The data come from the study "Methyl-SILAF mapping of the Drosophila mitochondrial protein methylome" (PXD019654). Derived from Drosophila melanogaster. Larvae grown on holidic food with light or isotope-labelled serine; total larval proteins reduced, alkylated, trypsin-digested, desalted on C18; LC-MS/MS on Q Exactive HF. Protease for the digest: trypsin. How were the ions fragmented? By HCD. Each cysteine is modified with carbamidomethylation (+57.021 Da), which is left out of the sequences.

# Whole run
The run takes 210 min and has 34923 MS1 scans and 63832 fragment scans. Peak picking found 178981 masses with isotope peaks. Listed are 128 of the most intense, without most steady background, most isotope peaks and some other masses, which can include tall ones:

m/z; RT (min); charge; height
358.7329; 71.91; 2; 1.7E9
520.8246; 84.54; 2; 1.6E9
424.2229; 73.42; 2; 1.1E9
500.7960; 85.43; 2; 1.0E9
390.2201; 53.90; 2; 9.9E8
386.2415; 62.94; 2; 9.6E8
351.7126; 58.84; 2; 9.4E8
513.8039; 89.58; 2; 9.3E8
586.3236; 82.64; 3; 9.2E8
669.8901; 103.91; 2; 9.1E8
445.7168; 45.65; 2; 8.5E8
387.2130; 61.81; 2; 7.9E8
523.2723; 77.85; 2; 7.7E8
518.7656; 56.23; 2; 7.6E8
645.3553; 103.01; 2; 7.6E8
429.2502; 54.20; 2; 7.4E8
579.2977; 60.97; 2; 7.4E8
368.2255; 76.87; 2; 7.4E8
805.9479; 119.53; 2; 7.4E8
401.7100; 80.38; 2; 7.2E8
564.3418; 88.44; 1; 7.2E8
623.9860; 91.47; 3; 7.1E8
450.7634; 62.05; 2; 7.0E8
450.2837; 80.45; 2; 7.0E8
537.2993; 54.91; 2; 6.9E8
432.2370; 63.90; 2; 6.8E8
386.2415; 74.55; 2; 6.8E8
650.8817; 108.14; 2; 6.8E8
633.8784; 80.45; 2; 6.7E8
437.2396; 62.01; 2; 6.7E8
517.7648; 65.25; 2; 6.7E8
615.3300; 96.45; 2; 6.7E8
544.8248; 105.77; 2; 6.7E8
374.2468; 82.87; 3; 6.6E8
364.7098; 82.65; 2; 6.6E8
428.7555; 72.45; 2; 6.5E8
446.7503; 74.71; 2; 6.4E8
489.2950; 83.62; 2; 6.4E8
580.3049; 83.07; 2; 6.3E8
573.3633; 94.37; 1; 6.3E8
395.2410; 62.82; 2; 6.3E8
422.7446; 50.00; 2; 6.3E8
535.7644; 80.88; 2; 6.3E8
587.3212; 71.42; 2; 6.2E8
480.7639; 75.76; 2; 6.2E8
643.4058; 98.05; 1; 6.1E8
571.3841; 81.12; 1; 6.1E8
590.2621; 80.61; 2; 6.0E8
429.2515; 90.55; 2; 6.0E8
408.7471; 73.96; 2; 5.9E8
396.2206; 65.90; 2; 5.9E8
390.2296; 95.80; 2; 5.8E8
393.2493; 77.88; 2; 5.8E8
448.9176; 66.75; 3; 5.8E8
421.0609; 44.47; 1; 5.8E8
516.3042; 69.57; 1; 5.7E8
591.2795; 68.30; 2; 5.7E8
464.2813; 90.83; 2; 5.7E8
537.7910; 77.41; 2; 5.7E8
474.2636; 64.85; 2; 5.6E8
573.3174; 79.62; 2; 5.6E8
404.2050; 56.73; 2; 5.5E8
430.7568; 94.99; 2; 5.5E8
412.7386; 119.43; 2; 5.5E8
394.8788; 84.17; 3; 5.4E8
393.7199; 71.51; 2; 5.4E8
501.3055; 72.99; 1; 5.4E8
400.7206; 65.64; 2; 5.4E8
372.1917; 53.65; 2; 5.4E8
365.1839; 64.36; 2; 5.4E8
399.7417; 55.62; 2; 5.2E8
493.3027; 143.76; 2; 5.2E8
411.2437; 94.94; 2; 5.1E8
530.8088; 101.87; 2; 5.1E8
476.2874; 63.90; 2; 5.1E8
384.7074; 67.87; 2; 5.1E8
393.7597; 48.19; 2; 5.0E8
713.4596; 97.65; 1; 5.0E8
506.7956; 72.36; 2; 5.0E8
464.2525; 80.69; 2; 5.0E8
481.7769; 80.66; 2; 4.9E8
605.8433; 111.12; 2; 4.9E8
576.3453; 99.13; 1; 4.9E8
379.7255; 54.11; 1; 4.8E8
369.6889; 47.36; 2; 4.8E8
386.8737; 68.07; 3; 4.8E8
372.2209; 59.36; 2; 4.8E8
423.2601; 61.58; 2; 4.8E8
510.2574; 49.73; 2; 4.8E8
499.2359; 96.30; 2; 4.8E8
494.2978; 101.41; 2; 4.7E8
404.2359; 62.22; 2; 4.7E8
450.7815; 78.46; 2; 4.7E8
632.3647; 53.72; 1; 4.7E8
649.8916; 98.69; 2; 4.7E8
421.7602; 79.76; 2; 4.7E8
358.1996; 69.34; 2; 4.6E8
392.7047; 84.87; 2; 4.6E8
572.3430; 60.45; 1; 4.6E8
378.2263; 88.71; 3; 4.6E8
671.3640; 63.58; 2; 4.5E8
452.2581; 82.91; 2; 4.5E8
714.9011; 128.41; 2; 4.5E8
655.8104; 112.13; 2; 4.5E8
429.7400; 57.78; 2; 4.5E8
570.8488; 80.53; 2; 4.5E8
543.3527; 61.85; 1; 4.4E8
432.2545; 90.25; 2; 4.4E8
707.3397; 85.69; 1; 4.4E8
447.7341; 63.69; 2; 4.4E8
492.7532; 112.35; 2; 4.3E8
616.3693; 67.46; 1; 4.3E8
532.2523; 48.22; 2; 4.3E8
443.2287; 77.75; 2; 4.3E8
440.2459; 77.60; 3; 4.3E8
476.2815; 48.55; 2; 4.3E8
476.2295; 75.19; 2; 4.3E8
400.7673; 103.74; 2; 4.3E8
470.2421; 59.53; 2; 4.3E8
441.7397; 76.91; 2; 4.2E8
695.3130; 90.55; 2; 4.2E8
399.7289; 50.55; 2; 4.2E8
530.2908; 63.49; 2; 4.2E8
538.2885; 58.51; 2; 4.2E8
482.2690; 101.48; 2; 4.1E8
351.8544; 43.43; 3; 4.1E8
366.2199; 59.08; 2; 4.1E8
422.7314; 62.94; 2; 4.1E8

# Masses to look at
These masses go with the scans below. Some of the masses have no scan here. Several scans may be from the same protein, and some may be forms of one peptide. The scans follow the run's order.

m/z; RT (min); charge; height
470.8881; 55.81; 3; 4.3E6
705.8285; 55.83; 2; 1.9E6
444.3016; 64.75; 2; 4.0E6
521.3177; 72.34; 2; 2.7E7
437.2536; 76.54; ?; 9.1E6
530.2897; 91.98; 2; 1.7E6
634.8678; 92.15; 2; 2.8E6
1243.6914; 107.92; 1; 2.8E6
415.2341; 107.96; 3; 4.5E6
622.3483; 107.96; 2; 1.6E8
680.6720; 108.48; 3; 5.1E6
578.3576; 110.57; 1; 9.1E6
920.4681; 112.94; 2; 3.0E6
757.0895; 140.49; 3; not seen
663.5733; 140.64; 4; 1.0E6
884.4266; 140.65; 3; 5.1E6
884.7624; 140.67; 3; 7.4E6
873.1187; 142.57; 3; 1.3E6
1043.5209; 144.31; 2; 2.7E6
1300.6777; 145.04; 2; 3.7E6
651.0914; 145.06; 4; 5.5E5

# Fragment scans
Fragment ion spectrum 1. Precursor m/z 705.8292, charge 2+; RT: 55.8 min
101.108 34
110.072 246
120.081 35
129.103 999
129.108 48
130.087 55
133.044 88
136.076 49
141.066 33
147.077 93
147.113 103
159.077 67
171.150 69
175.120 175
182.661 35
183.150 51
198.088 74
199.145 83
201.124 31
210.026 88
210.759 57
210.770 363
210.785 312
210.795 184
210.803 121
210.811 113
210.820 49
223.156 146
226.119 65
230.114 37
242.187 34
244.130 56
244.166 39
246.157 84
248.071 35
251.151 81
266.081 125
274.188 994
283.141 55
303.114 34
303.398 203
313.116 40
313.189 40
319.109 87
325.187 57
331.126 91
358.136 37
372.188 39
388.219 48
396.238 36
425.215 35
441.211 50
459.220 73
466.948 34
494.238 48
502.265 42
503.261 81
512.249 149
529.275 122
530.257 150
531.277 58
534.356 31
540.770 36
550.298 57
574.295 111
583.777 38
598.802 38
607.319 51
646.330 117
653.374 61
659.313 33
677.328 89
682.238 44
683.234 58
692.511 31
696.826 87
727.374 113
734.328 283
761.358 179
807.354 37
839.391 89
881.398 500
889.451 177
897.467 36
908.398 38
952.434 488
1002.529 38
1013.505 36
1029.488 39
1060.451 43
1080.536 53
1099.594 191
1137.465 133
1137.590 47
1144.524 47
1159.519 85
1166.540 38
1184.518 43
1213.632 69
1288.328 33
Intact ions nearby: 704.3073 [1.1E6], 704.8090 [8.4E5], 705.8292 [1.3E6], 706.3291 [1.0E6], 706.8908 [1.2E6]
What each peak is:
175.120  y1 +R
274.188  y2 +V
503.261  y5 +GGD
574.295  y6 +A
734.328  y7 +C
881.398  y8 +F
952.434  y9 +A
1080.536  y10 +K
540.770  y10^2
159.077  b2 +GT
331.126  b4 +GD
459.220  b5 +K
530.257  b6 +A
677.328  b7 +F
908.398  b9 +CA
1137.465  b12 +GGD
372.188  y3-17
141.066  b2-18
198.088  b3-18
313.116  b4-18
441.211  b5-18
512.249  b6-18
659.313  b7-18
502.265  a6
696.826  parent-18^2
101.108  imm(K)
120.081  imm(F)
133.044  imm(C(cam))
Possible identities: {"GTGDKAFCAGGDVR": "99%"}
Protein: 3-hydroxyisobutyryl-CoA hydrolase, mitochondrial (Hibch, Q86BP1)

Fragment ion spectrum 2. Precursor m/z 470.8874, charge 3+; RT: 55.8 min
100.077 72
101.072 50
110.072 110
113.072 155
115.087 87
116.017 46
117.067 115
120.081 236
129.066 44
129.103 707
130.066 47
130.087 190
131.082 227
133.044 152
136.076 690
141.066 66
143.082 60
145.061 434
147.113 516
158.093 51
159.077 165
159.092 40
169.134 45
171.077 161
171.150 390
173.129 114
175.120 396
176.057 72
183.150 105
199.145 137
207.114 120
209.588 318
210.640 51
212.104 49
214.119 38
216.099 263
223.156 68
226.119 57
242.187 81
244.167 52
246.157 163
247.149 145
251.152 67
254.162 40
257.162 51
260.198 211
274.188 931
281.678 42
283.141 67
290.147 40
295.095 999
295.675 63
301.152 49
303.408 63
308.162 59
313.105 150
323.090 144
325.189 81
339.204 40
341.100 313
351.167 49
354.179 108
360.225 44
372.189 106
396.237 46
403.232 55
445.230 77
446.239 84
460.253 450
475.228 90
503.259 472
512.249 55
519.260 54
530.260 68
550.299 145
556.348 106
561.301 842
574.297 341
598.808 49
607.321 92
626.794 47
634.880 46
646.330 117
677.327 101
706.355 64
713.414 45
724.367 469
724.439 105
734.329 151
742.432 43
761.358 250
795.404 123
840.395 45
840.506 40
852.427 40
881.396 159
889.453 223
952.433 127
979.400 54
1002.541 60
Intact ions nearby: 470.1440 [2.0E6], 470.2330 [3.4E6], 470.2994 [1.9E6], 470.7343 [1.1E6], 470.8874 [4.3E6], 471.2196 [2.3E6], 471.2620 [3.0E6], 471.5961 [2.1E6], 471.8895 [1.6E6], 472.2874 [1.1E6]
Same neutral mass as scan 1, at another charge and at about the same time. Shared peaks include that scan's b7, y1, y2, y5, y6, y7, y8 and y9.
What each peak is:
175.120  y1 +R
274.188  y2 +V
446.239  y4 +GD
503.259  y5 +G
574.297  y6 +A
734.329  y7 +C
881.396  y8 +F
952.433  y9 +A
626.794  y12^2 +GDK
159.077  b2 +GT
216.099  b3 +G
530.260  b6 +DKA
677.327  b7 +F
158.093  y1-17
257.162  y2-17
372.189  y3-17
141.066  b2-18
512.249  b6-18
131.082  a2
301.152  int(GDK)
120.081  imm(F)
133.044  imm(C(cam))
Possible identities: {"GTGDKAFCAGGDVR": "99%"}
Protein: 3-hydroxyisobutyryl-CoA hydrolase, mitochondrial (Hibch, Q86BP1)
Further peaks fit a co-eluting peptide: VVNPIKDGQSQAR [z=3] - b2 199.145, y2 246.157, y6 646.330, y7 761.358, y8 889.453, y9 1002.541

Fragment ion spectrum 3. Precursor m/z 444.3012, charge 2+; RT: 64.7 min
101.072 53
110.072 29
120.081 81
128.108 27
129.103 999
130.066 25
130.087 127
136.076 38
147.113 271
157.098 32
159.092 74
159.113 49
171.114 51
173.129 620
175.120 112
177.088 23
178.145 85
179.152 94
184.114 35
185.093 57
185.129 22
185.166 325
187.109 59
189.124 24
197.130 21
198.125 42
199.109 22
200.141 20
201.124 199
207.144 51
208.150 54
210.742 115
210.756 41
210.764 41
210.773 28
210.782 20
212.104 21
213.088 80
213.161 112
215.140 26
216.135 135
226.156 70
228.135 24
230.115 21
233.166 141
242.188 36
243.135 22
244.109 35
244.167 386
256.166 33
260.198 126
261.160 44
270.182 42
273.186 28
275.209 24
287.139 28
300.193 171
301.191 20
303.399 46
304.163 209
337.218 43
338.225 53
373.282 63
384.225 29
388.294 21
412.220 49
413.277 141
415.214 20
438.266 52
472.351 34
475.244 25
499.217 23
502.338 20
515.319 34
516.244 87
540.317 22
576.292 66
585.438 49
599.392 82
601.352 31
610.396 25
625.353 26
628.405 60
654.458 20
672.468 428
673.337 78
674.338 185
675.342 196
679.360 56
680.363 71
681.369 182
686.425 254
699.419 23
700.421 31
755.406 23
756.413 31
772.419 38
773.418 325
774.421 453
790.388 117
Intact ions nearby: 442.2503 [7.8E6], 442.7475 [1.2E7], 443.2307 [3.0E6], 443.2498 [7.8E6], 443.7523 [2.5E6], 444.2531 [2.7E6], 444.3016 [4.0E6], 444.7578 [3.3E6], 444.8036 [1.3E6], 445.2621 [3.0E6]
What each peak is:
147.113  y1 +K
260.198  y2 +I
373.282  y3 +I
472.351  y4 +V
585.438  y5 +L
672.468  y6 +S
216.135  b2 +SK
515.319  b5 +SLV
628.405  b6 +I
129.103  y1-18
130.087  y1-17
242.188  y2-18
654.458  y6-18
198.125  b2-18
199.109  b2-17
610.396  b6-18
Possible identities: {"SKSLVIIK": "99%"}
Protein: 3-hydroxyisobutyryl-CoA hydrolase, mitochondrial (Hibch, Q86BP1)

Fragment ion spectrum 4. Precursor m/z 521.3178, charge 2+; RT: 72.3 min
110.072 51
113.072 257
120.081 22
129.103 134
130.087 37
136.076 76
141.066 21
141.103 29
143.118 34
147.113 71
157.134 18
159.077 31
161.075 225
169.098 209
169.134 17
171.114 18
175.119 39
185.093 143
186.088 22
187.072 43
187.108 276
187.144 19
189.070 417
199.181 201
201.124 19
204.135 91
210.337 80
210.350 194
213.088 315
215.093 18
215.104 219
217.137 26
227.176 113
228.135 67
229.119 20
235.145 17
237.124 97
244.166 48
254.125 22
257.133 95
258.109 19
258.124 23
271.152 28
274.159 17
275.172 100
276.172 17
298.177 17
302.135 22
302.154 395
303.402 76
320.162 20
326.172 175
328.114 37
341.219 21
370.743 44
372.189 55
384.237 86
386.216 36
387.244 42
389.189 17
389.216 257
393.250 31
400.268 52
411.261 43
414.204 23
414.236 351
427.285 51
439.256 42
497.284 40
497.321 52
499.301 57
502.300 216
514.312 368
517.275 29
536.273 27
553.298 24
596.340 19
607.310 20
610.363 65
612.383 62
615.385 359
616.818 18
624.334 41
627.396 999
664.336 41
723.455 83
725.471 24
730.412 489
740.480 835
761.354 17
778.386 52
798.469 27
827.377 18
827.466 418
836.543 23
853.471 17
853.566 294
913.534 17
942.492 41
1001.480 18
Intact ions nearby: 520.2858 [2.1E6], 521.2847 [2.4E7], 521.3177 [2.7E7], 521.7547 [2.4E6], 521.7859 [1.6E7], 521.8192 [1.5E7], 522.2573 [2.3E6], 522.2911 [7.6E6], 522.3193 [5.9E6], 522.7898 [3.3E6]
What each peak is:
147.113  y1 +K
244.166  y2 +P
400.268  y3 +R
514.312  y4 +N
627.396  y5 +L
740.480  y6 +I
370.743  y6^2
853.566  y7 +I
427.285  y7^2
189.070  b2 +GM
302.154  b3 +I
798.469  b7
129.103  y1-18
130.087  y1-17
497.284  y4-17
723.455  y6-17
836.543  y7-17
439.256  b8-18^2
161.075  a2
274.159  a3
341.219  int(ILN)
384.237  int(LNR)
497.321  int(ILNR)
Possible identities: {"GMIILNRPK": "99%"}
Protein: 3-hydroxyisobutyryl-CoA hydrolase, mitochondrial (Hibch, Q86BP1)
Further peaks fit a co-eluting peptide: VDPDLINAGK [z=2] - y2 204.135, b2 215.104, y3 275.172, y4 389.216, y5 502.300, y6 615.385, y7 730.412, y8 827.466, y9 942.492

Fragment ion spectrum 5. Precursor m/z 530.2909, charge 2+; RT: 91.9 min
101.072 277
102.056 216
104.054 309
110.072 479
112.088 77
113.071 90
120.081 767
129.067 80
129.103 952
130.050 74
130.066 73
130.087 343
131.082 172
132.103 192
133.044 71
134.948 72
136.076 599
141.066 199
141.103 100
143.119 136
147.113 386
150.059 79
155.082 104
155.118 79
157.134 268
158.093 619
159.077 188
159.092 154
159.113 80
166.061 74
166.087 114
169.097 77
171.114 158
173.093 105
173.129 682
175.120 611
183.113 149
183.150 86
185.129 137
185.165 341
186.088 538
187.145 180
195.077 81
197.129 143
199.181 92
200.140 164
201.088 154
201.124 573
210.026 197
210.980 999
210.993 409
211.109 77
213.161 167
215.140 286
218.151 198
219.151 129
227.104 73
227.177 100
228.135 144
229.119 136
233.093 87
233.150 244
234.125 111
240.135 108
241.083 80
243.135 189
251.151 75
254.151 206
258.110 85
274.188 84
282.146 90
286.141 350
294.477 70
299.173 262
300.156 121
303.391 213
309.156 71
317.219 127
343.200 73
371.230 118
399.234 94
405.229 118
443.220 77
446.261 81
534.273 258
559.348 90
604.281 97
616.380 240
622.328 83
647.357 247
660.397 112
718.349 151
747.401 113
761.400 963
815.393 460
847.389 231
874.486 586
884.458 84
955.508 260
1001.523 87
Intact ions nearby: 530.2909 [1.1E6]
What each peak is:
175.120  y1 +R
274.188  y2 +V
405.229  y3 +M
534.273  y4 +E
647.357  y5 +L
761.400  y6 +N
874.486  y7 +I
186.088  b2 +NA
299.173  b3 +I
282.146  b3-17
158.093  a2
102.056  imm(E)
104.054  imm(M)
112.088  imm(R-17)
Possible identities: {"NAINLEMVR": "90%"}
Protein: 3-hydroxyisobutyryl-CoA hydrolase, mitochondrial (Hibch, Q86BP1)

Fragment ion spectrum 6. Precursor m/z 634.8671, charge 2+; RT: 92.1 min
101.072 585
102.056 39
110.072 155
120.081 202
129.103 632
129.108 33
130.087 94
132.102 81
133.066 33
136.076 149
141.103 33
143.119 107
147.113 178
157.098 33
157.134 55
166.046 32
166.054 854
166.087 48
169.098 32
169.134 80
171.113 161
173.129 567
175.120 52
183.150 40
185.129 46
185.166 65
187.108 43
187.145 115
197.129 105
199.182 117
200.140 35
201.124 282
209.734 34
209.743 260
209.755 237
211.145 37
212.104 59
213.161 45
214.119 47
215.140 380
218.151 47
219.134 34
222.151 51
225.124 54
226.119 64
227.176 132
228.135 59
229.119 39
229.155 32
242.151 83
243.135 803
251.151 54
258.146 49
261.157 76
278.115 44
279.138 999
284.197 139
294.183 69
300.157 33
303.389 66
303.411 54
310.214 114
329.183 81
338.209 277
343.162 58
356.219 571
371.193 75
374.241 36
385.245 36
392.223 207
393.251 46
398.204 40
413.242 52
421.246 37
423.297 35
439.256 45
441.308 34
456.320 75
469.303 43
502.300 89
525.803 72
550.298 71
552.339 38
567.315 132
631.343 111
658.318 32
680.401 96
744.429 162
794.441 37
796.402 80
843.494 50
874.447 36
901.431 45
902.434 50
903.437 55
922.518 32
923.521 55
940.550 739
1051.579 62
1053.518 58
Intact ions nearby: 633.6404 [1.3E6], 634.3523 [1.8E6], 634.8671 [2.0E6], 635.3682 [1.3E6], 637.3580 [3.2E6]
What each peak is:
147.113  y1 +K
261.157  y2 +N
374.241  y3 +I
502.300  y4 +Q
631.343  y5 +E
744.429  y6 +L
843.494  y7 +V
940.550  y8 +P
201.124  b2 +SL
329.183  b3 +Q
129.103  y1-18
130.087  y1-17
413.242  y7-18^2
923.521  y8-17
1051.579  y9-17
525.803  y9-18^2
173.129  a2
310.214  int(PVL)
371.193  int(LEQ)
439.256  int(PVLE)
567.315  int(PVLEQ)
680.401  int(PVLEQI)
101.072  imm(Q)
102.056  imm(E)
Possible identities: {"SLQPVLEQINK": "99%"}
Protein: 3-hydroxyisobutyryl-CoA hydrolase, mitochondrial (Hibch, Q86BP1)

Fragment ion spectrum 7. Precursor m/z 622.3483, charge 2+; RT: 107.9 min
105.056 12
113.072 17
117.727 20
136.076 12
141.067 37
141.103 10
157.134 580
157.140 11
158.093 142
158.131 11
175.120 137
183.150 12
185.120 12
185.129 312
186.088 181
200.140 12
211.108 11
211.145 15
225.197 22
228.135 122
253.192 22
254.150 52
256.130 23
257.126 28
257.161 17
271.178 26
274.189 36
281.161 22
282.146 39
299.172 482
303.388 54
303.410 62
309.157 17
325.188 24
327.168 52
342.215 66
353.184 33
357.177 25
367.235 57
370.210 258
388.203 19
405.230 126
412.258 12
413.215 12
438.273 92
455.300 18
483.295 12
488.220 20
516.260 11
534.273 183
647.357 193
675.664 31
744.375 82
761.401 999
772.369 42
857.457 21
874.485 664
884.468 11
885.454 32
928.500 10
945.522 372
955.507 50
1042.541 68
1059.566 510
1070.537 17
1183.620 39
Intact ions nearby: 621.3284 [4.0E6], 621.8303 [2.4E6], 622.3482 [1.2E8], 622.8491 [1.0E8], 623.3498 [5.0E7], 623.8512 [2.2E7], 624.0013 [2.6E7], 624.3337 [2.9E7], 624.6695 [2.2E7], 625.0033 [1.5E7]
Against scan 5, the neutral mass is about 184.11 Da heavier. The peaks in common include that scan's y1, y2, y3, y4, y5, y6 and y7. Moved by the same mass: that scan's b2 to 370.210 (b4 here), b3 to 483.295 (b5 here).
What each peak is:
175.120  y1 +R
274.189  y2 +V
405.230  y3 +M
534.273  y4 +E
647.357  y5 +L
761.401  y6 +N
874.485  y7 +I
945.522  y8 +A
1059.566  y9 +N
185.129  b2 +AL
299.172  b3 +N
370.210  b4 +A
483.295  b5 +I
158.093  y1-17
257.161  y2-17
388.203  y3-17
516.260  y4-18
744.375  y6-17
857.457  y7-17
928.500  y8-17
1042.541  y9-17
281.161  b3-18
282.146  b3-17
353.184  b4-17
157.134  a2
271.178  a3
342.215  a4
455.300  a5
186.088  int(NA)
200.140  int(LN-28)
228.135  int(LN)
357.177  int(NLE)
412.258  int(LNAI)
413.215  int(NAIN)
488.220  int(NLEM)
Possible identities: {"ALNAINLEMVR": "99%"}
Protein: 3-hydroxyisobutyryl-CoA hydrolase, mitochondrial (Hibch, Q86BP1)

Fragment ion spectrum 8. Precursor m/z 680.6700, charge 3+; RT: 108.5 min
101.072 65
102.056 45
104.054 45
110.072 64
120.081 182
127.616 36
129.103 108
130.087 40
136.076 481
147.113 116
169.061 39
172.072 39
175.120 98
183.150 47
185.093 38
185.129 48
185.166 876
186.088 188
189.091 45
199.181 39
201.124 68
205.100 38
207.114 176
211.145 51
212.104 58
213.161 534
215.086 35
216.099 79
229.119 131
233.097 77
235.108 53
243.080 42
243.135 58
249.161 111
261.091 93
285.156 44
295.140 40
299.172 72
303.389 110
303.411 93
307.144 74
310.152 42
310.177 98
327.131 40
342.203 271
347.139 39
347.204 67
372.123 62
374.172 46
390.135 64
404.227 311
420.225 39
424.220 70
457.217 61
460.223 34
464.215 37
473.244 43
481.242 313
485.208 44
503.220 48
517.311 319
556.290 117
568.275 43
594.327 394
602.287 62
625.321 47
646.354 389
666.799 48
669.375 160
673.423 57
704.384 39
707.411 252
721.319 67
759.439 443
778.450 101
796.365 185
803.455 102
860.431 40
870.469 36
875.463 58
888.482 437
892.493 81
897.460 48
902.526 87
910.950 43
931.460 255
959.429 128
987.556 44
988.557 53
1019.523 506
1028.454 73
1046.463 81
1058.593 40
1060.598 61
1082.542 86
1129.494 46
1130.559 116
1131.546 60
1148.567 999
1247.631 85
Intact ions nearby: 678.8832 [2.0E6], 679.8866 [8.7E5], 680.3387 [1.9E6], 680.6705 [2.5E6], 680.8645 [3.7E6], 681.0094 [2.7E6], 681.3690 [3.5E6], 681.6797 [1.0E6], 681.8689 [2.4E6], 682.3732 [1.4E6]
What each peak is:
147.113  y1 +K
310.177  y2 +Y
424.220  y3 +N
481.242  y4 +G
594.327  y5 +I
707.411  y6 +L
778.450  y7 +A
892.493  y8 +N
235.108  b2 +SF
796.365  b6
959.429  b7 +Y
1046.463  b8 +S
666.799  b11^2 +TNA
129.103  y1-18
130.087  y1-17
464.215  y4-17
875.463  y8-17
1028.454  b8-18
1129.494  b9-18
207.114  a2
285.156  int(IGN)
299.172  int(NAL)
102.056  imm(E)
120.081  imm(F)
136.076  imm(Y)
Possible identities: {"SFFREEYSTNALIGNYK via the M+1 peak": "99%"}
Protein: 3-hydroxyisobutyryl-CoA hydrolase, mitochondrial (Hibch, Q86BP1)

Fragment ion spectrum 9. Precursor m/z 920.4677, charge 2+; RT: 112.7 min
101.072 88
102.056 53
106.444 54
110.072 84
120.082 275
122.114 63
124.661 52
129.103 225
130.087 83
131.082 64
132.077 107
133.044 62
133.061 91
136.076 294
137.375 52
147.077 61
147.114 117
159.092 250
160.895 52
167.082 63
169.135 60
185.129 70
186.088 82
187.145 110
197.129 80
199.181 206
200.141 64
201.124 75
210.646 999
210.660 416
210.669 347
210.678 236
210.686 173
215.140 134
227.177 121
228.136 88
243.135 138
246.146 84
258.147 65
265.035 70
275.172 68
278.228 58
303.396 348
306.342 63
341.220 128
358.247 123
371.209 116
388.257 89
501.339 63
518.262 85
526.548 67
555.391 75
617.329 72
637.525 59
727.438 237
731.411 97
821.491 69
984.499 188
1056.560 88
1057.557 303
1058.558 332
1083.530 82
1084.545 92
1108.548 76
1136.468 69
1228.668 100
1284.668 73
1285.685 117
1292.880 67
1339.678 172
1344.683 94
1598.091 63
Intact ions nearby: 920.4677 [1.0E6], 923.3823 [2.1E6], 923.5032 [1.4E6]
What each peak is:
147.114  y1 +K
275.172  y2 +Q
388.257  y3 +L
501.339  y4 +L
727.438  y6 +PE
1056.560  y9 +DDV
1339.678  y12 +PDA
227.177  b2 +LL
341.220  b3 +N
129.103  y1-18
130.087  y1-17
258.147  y2-17
199.181  a2
101.072  imm(Q)
102.056  imm(E)
133.044  imm(C(cam))
Possible identities: {"LLNCPDADDVPELLQK": "99%"}
Protein: 3-hydroxyisobutyryl-CoA hydrolase, mitochondrial (Hibch, Q86BP1)

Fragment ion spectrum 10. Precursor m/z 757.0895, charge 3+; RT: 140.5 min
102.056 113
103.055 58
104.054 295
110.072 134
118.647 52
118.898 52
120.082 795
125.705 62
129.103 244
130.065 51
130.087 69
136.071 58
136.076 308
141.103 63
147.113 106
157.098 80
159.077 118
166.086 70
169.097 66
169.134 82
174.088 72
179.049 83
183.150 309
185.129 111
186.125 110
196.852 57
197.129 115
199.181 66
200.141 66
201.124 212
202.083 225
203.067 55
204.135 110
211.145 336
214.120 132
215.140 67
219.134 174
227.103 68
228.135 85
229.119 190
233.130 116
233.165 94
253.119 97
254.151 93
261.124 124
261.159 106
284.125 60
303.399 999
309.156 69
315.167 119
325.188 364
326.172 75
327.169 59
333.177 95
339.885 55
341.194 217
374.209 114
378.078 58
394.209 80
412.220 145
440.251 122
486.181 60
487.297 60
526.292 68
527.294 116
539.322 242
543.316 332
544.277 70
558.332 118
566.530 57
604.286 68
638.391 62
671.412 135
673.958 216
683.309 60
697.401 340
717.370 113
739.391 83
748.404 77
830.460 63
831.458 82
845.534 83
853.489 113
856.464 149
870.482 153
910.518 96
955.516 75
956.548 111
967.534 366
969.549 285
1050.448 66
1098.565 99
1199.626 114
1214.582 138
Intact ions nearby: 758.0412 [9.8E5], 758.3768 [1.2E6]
What each peak is:
147.113  y1 +K
204.135  y2 +G
341.194  y3 +H
527.294  y5 +SV
697.401  y7 +GL
853.489  y9 +GV
910.518  y10 +G
967.534  y11 +G
1098.565  y12 +M
1199.626  y13 +T
211.145  b2 +IP
374.209  b3 +Y
487.297  b4 +I
558.332  b5 +A
671.412  b6 +I
956.548  b9 +IDG
129.103  y1-18
130.087  y1-17
186.125  y2-18
183.150  a2
214.120  int(GGV)
104.054  imm(M)
110.072  imm(H)
136.076  imm(Y)
Possible identities: {"IPYIAIIDGITMGGGVGLSVHGK via the M+1 peak": "99%"}
Protein: 3-hydroxyisobutyryl-CoA hydrolase, mitochondrial (Hibch, Q86BP1)

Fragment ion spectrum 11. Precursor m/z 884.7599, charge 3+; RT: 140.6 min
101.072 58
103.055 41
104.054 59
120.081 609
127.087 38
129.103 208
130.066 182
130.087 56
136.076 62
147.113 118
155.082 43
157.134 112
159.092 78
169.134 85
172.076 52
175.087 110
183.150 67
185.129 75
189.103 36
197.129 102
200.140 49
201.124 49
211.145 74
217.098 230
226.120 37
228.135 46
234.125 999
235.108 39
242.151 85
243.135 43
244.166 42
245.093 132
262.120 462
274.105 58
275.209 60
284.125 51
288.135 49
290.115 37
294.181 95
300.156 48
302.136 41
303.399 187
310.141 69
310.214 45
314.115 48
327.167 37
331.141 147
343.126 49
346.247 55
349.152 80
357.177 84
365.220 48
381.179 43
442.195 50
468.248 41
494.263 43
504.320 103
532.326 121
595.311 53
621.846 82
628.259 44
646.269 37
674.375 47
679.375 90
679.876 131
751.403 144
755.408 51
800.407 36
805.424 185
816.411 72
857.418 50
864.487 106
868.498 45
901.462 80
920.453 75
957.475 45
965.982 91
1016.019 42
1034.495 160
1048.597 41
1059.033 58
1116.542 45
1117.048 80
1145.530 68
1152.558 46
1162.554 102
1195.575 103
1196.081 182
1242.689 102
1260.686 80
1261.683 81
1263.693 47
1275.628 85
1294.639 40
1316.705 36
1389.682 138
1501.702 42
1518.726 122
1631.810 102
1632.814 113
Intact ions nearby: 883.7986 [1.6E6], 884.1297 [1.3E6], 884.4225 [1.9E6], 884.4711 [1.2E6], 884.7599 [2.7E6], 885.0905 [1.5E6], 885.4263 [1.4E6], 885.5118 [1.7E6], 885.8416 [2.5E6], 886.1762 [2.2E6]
What each peak is:
147.113  y1 +K
275.209  y2 +K
346.247  y3 +A
532.326  y4 +W
805.424  y7 +GSE
920.453  y8 +D
1034.495  y9 +N
1162.554  y10 +Q
1275.628  y11 +L
1389.682  y12 +N
1518.726  y13 +E
1631.810  y14 +L
816.411  y14^2
901.462  y16^2 +GI
965.982  y17^2 +E
1059.033  y19^2 +SV
1116.542  y20^2 +D
1195.575  y22^2 +SA
262.120  b2 +NF
349.152  b3 +S
129.103  y1-18
130.087  y1-17
1145.530  y10-17
1501.702  y13-17
957.475  y17-17^2
245.093  b2-17
331.141  b3-18
234.125  a2
200.140  int(AK)
217.098  int(FS-18)
228.135  int(NL)
235.108  int(FS)
242.151  int(LQ)
243.135  int(LE)
274.105  int(SAD)
284.125  int(DSV-18)
300.156  int(EGI)
302.136  int(DSV)
357.177  int(LEN)
101.072  imm(Q)
120.081  imm(F)
159.092  imm(W)
1117.048  y20^2 iso1
1196.081  y22^2 iso1
1632.814  y14 iso1
Possible identities: {"NFSADSVEGILENLQNDGSEWAKK via the M+1 peak": "99%"}
Protein: 3-hydroxyisobutyryl-CoA hydrolase, mitochondrial (Hibch, Q86BP1)

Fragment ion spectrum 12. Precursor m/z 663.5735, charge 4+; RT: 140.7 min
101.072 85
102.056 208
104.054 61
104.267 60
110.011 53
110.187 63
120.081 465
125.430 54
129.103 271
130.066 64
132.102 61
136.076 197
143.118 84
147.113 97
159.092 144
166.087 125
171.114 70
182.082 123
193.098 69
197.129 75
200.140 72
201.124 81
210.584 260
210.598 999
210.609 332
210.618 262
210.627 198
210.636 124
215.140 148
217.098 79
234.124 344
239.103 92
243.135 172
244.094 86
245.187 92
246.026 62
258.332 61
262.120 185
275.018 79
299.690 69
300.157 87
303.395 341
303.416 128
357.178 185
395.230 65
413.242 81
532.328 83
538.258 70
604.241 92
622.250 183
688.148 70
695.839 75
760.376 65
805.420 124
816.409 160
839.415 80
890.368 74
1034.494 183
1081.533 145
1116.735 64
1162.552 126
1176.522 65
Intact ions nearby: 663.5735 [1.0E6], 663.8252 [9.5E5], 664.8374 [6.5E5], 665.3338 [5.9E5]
What each peak is:
147.113  y1 +K
532.328  y4 +WAK
805.420  y7 +GSE
1034.494  y9 +ND
1162.552  y10 +Q
816.409  y14^2
262.120  b2 +NF
622.250  b6
129.103  y1-18
604.241  b6-18
234.124  a2
300.157  int(EGI)
357.178  int(LEN)
413.242  int(EGIL)
101.072  imm(Q)
102.056  imm(E)
120.081  imm(F)
159.092  imm(W)
Possible identities: {"NFSADSVEGILENLQNDGSEWAKK": "90%"}
Protein: 3-hydroxyisobutyryl-CoA hydrolase, mitochondrial (Hibch, Q86BP1)

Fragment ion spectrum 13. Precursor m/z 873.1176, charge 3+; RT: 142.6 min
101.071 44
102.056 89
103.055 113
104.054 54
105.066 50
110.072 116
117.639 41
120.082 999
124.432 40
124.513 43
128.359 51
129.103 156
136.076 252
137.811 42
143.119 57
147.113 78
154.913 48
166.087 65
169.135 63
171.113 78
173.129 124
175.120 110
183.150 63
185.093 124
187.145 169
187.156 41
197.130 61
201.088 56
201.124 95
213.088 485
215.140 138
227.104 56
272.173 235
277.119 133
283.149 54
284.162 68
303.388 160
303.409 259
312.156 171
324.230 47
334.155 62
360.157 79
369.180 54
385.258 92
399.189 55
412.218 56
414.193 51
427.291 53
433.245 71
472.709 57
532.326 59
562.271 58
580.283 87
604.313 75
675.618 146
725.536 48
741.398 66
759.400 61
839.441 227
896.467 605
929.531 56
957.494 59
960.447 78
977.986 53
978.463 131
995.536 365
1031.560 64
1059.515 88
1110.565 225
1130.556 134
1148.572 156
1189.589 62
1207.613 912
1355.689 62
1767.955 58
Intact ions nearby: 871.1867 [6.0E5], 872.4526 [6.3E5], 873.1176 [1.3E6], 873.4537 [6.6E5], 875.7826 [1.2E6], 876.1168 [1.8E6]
What each peak is:
175.120  y1 +R
272.173  y2 +P
385.258  y3 +L
532.326  y4 +F
839.441  y7 +GSY
896.467  y8 +G
995.536  y9 +V
1110.565  y10 +D
1207.613  y11 +P
604.313  y11^2
215.140  b2 +TL
433.245  b4 +FA
580.283  b5 +M[Oxidation]
978.463  b9
1148.572  b11 +IG
197.130  b2-18
562.271  b5-18
960.447  b9-18
1130.556  b11-18
187.145  a2
143.119  int(IG-28)
171.113  int(IG)
185.093  int(PD-28)
213.088  int(PD)
227.104  int(PE)
312.156  int(PDV)
360.157  int(FPD)
369.180  int(PDVG)
399.189  int(PETA)
102.056  imm(E)
104.054  imm(M)
120.082  imm(F)
136.076  imm(Y)
Possible identities: {"TLFAM[Oxidation]PETAIGLFPDVGGSYFLPR via the M+2 peak": "99%"}
Protein: 3-hydroxyisobutyryl-CoA hydrolase, mitochondrial (Hibch, Q86BP1)

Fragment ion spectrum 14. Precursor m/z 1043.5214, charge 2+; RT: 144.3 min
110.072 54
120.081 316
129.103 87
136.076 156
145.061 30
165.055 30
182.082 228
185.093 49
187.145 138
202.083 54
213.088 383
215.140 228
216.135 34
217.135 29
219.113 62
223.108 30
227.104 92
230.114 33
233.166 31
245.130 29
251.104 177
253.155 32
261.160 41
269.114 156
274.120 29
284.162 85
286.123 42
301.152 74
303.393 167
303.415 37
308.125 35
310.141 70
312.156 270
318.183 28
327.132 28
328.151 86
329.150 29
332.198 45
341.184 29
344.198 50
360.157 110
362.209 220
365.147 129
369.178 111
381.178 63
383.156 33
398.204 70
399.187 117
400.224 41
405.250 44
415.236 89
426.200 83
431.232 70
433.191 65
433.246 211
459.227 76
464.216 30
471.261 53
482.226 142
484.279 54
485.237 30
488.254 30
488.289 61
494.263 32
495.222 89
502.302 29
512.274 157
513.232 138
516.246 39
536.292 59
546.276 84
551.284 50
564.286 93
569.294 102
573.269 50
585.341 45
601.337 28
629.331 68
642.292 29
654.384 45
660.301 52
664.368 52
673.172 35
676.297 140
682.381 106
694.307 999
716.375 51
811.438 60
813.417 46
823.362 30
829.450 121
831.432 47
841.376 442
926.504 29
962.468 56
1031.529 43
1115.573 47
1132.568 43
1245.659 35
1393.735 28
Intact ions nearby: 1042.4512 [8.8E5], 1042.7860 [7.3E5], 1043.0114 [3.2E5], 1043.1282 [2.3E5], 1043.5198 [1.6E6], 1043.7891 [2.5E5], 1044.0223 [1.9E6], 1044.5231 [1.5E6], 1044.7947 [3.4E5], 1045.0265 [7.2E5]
What each peak is:
182.082  y1 +Y
269.114  y2 +S
383.156  y4 +GG
482.226  y5 +V
694.307  y7 +PD
841.376  y8 +F
215.140  b2 +TL
362.209  b3 +F
433.246  b4 +A
564.286  b5 +M
962.468  b9
1132.568  b11 +IG
1245.659  b12 +L
251.104  y2-18
308.125  y3-18
365.147  y4-18
464.216  y5-18
676.297  y7-18
823.362  y8-18
344.198  b3-18
415.236  b4-18
546.276  b5-18
187.145  a2
405.250  a4
536.292  a5
145.061  int(GS)
185.093  int(PD-28)
202.083  int(GGS)
213.088  int(PD)
217.135  int(FP-28)
219.113  int(FA)
227.104  int(PE)
233.166  int(LF-28)
245.130  int(FP)
261.160  int(LF)
301.152  int(VGGS)
310.141  int(PET-18)
312.156  int(PDV)
318.183  int(GLF)
328.151  int(PET)
329.150  int(DVGG)
332.198  int(LFA)
360.157  int(FPD)
369.178  int(PDVG)
399.187  int(PETA)
426.200  int(PDVGG)
459.227  int(FPDV)
512.274  int(PETAI)
513.232  int(PDVGGS)
569.294  int(PETAIG)
120.081  imm(F)
136.076  imm(Y)
Possible identities: {"TLFAMPETAIGLFPDVGGSY": "99%"}
Protein: 3-hydroxyisobutyryl-CoA hydrolase, mitochondrial (Hibch, Q86BP1)

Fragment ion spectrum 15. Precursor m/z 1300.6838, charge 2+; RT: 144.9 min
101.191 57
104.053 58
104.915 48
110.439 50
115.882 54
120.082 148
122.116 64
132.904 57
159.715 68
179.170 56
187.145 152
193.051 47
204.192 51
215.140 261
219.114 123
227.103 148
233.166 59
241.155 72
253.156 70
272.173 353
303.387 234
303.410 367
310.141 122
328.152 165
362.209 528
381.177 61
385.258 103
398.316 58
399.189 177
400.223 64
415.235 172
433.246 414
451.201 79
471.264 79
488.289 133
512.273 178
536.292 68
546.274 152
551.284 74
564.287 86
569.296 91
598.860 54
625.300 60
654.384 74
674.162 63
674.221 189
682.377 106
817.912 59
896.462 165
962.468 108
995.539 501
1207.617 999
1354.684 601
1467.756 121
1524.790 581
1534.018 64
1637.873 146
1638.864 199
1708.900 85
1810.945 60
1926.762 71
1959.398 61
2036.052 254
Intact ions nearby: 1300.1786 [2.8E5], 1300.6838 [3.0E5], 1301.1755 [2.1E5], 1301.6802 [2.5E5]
What each peak is:
272.173  y2 +PR
385.258  y3 +L
896.462  y8
995.539  y9 +V
1207.617  y11 +PD
1354.684  y12 +F
1467.756  y13 +L
1524.790  y14 +G
1637.873  y15 +I
1708.900  y16 +A
2036.052  y19 +PET
215.140  b2 +TL
362.209  b3 +F
433.246  b4 +A
564.287  b5 +M
962.468  b9
415.235  b4-18
546.274  b5-18
187.145  a2
536.292  a5
219.114  int(FA)
227.103  int(PE)
310.141  int(PET-18)
328.152  int(PET)
399.189  int(PETA)
512.273  int(PETAI)
569.296  int(PETAIG)
104.053  imm(M)
120.082  imm(F)
1638.864  y15 iso1
Possible identities: {"TLFAMPETAIGLFPDVGGSYFLPR via the M+1 peak": "90%"}
Protein: 3-hydroxyisobutyryl-CoA hydrolase, mitochondrial (Hibch, Q86BP1)

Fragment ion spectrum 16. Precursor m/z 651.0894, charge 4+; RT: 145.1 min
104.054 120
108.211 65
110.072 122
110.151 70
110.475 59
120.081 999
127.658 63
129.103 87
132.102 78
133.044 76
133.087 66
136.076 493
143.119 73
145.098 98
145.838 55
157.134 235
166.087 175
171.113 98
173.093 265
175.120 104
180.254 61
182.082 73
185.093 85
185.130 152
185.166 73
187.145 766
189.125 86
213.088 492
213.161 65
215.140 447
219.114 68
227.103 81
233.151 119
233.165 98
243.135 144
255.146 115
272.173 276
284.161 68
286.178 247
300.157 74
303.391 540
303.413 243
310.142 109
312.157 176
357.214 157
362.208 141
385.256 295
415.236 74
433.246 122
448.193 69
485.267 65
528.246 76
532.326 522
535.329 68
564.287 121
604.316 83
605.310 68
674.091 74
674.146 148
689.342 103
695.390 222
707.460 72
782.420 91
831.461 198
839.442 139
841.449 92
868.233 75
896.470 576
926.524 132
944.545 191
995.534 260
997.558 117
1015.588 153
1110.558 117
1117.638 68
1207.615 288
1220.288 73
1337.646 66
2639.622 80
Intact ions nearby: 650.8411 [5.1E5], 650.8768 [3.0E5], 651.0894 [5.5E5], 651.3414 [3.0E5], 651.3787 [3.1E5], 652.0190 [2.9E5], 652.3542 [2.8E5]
What each peak is:
175.120  y1 +R
272.173  y2 +P
385.256  y3 +L
532.326  y4 +F
695.390  y5 +Y
782.420  y6 +S
839.442  y7 +G
896.470  y8 +G
995.534  y9 +V
1110.558  y10 +D
1207.615  y11 +P
604.316  y11^2
215.140  b2 +TL
362.208  b3 +F
433.246  b4 +A
564.287  b5 +M
255.146  y2-17
1337.646  y12-17
415.236  b4-18
187.145  a2
143.119  int(IG-28)
145.098  int(TA-28)
157.134  int(AI-28)
171.113  int(IG)
173.093  int(TA)
185.093  int(PD-28)
185.130  int(AI)
213.088  int(PD)
219.114  int(FA)
227.103  int(PE)
286.178  int(TAI)
312.157  int(PDV)
104.054  imm(M)
120.081  imm(F)
136.076  imm(Y)
Possible identities: {"TLFAMPETAIGLFPDVGGSYFLPR via the M+2 peak": "99%"}
Protein: 3-hydroxyisobutyryl-CoA hydrolase, mitochondrial (Hibch, Q86BP1)

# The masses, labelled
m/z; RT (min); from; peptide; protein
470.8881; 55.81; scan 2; GTGDKAFCAGGDVR; Hibch
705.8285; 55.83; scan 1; GTGDKAFCAGGDVR; Hibch
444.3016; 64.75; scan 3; SKSLVIIK; Hibch
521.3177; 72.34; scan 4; GMIILNRPK; Hibch
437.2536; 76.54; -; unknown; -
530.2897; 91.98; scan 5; NAINLEMVR; Hibch
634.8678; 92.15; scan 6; SLQPVLEQINK; Hibch
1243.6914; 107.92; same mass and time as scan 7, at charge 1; ALNAINLEMVR; Hibch
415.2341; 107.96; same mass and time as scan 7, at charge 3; ALNAINLEMVR; Hibch
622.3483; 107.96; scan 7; ALNAINLEMVR; Hibch
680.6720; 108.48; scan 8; SFFREEYSTNALIGNYK via the M+1 peak; Hibch
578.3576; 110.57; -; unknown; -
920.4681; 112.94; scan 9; LLNCPDADDVPELLQK; Hibch
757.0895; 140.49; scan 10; IPYIAIIDGITMGGGVGLSVHGK via the M+1 peak; Hibch
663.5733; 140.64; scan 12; NFSADSVEGILENLQNDGSEWAKK; Hibch
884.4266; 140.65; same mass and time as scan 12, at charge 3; NFSADSVEGILENLQNDGSEWAKK; Hibch
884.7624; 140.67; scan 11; NFSADSVEGILENLQNDGSEWAKK via the M+1 peak; Hibch
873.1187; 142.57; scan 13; TLFAM[Oxidation]PETAIGLFPDVGGSYFLPR via the M+2 peak; Hibch
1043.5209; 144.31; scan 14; TLFAMPETAIGLFPDVGGSY; Hibch
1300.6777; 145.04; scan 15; TLFAMPETAIGLFPDVGGSYFLPR via the M+1 peak; Hibch
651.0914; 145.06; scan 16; TLFAMPETAIGLFPDVGGSYFLPR via the M+2 peak; Hibch

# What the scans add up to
- Scans 1, 2, 3, 4, 5, 6, 7, 8, 9, 10, 11, 12, 13, 14, 15 and 16: 12 peptides of 3-hydroxyisobutyryl-CoA hydrolase, mitochondrial (Hibch, Q86BP1). These scans cover residues 56-75, 87-108, 121-160, 168-191, 234-249 and 259-293 of its 386 residues.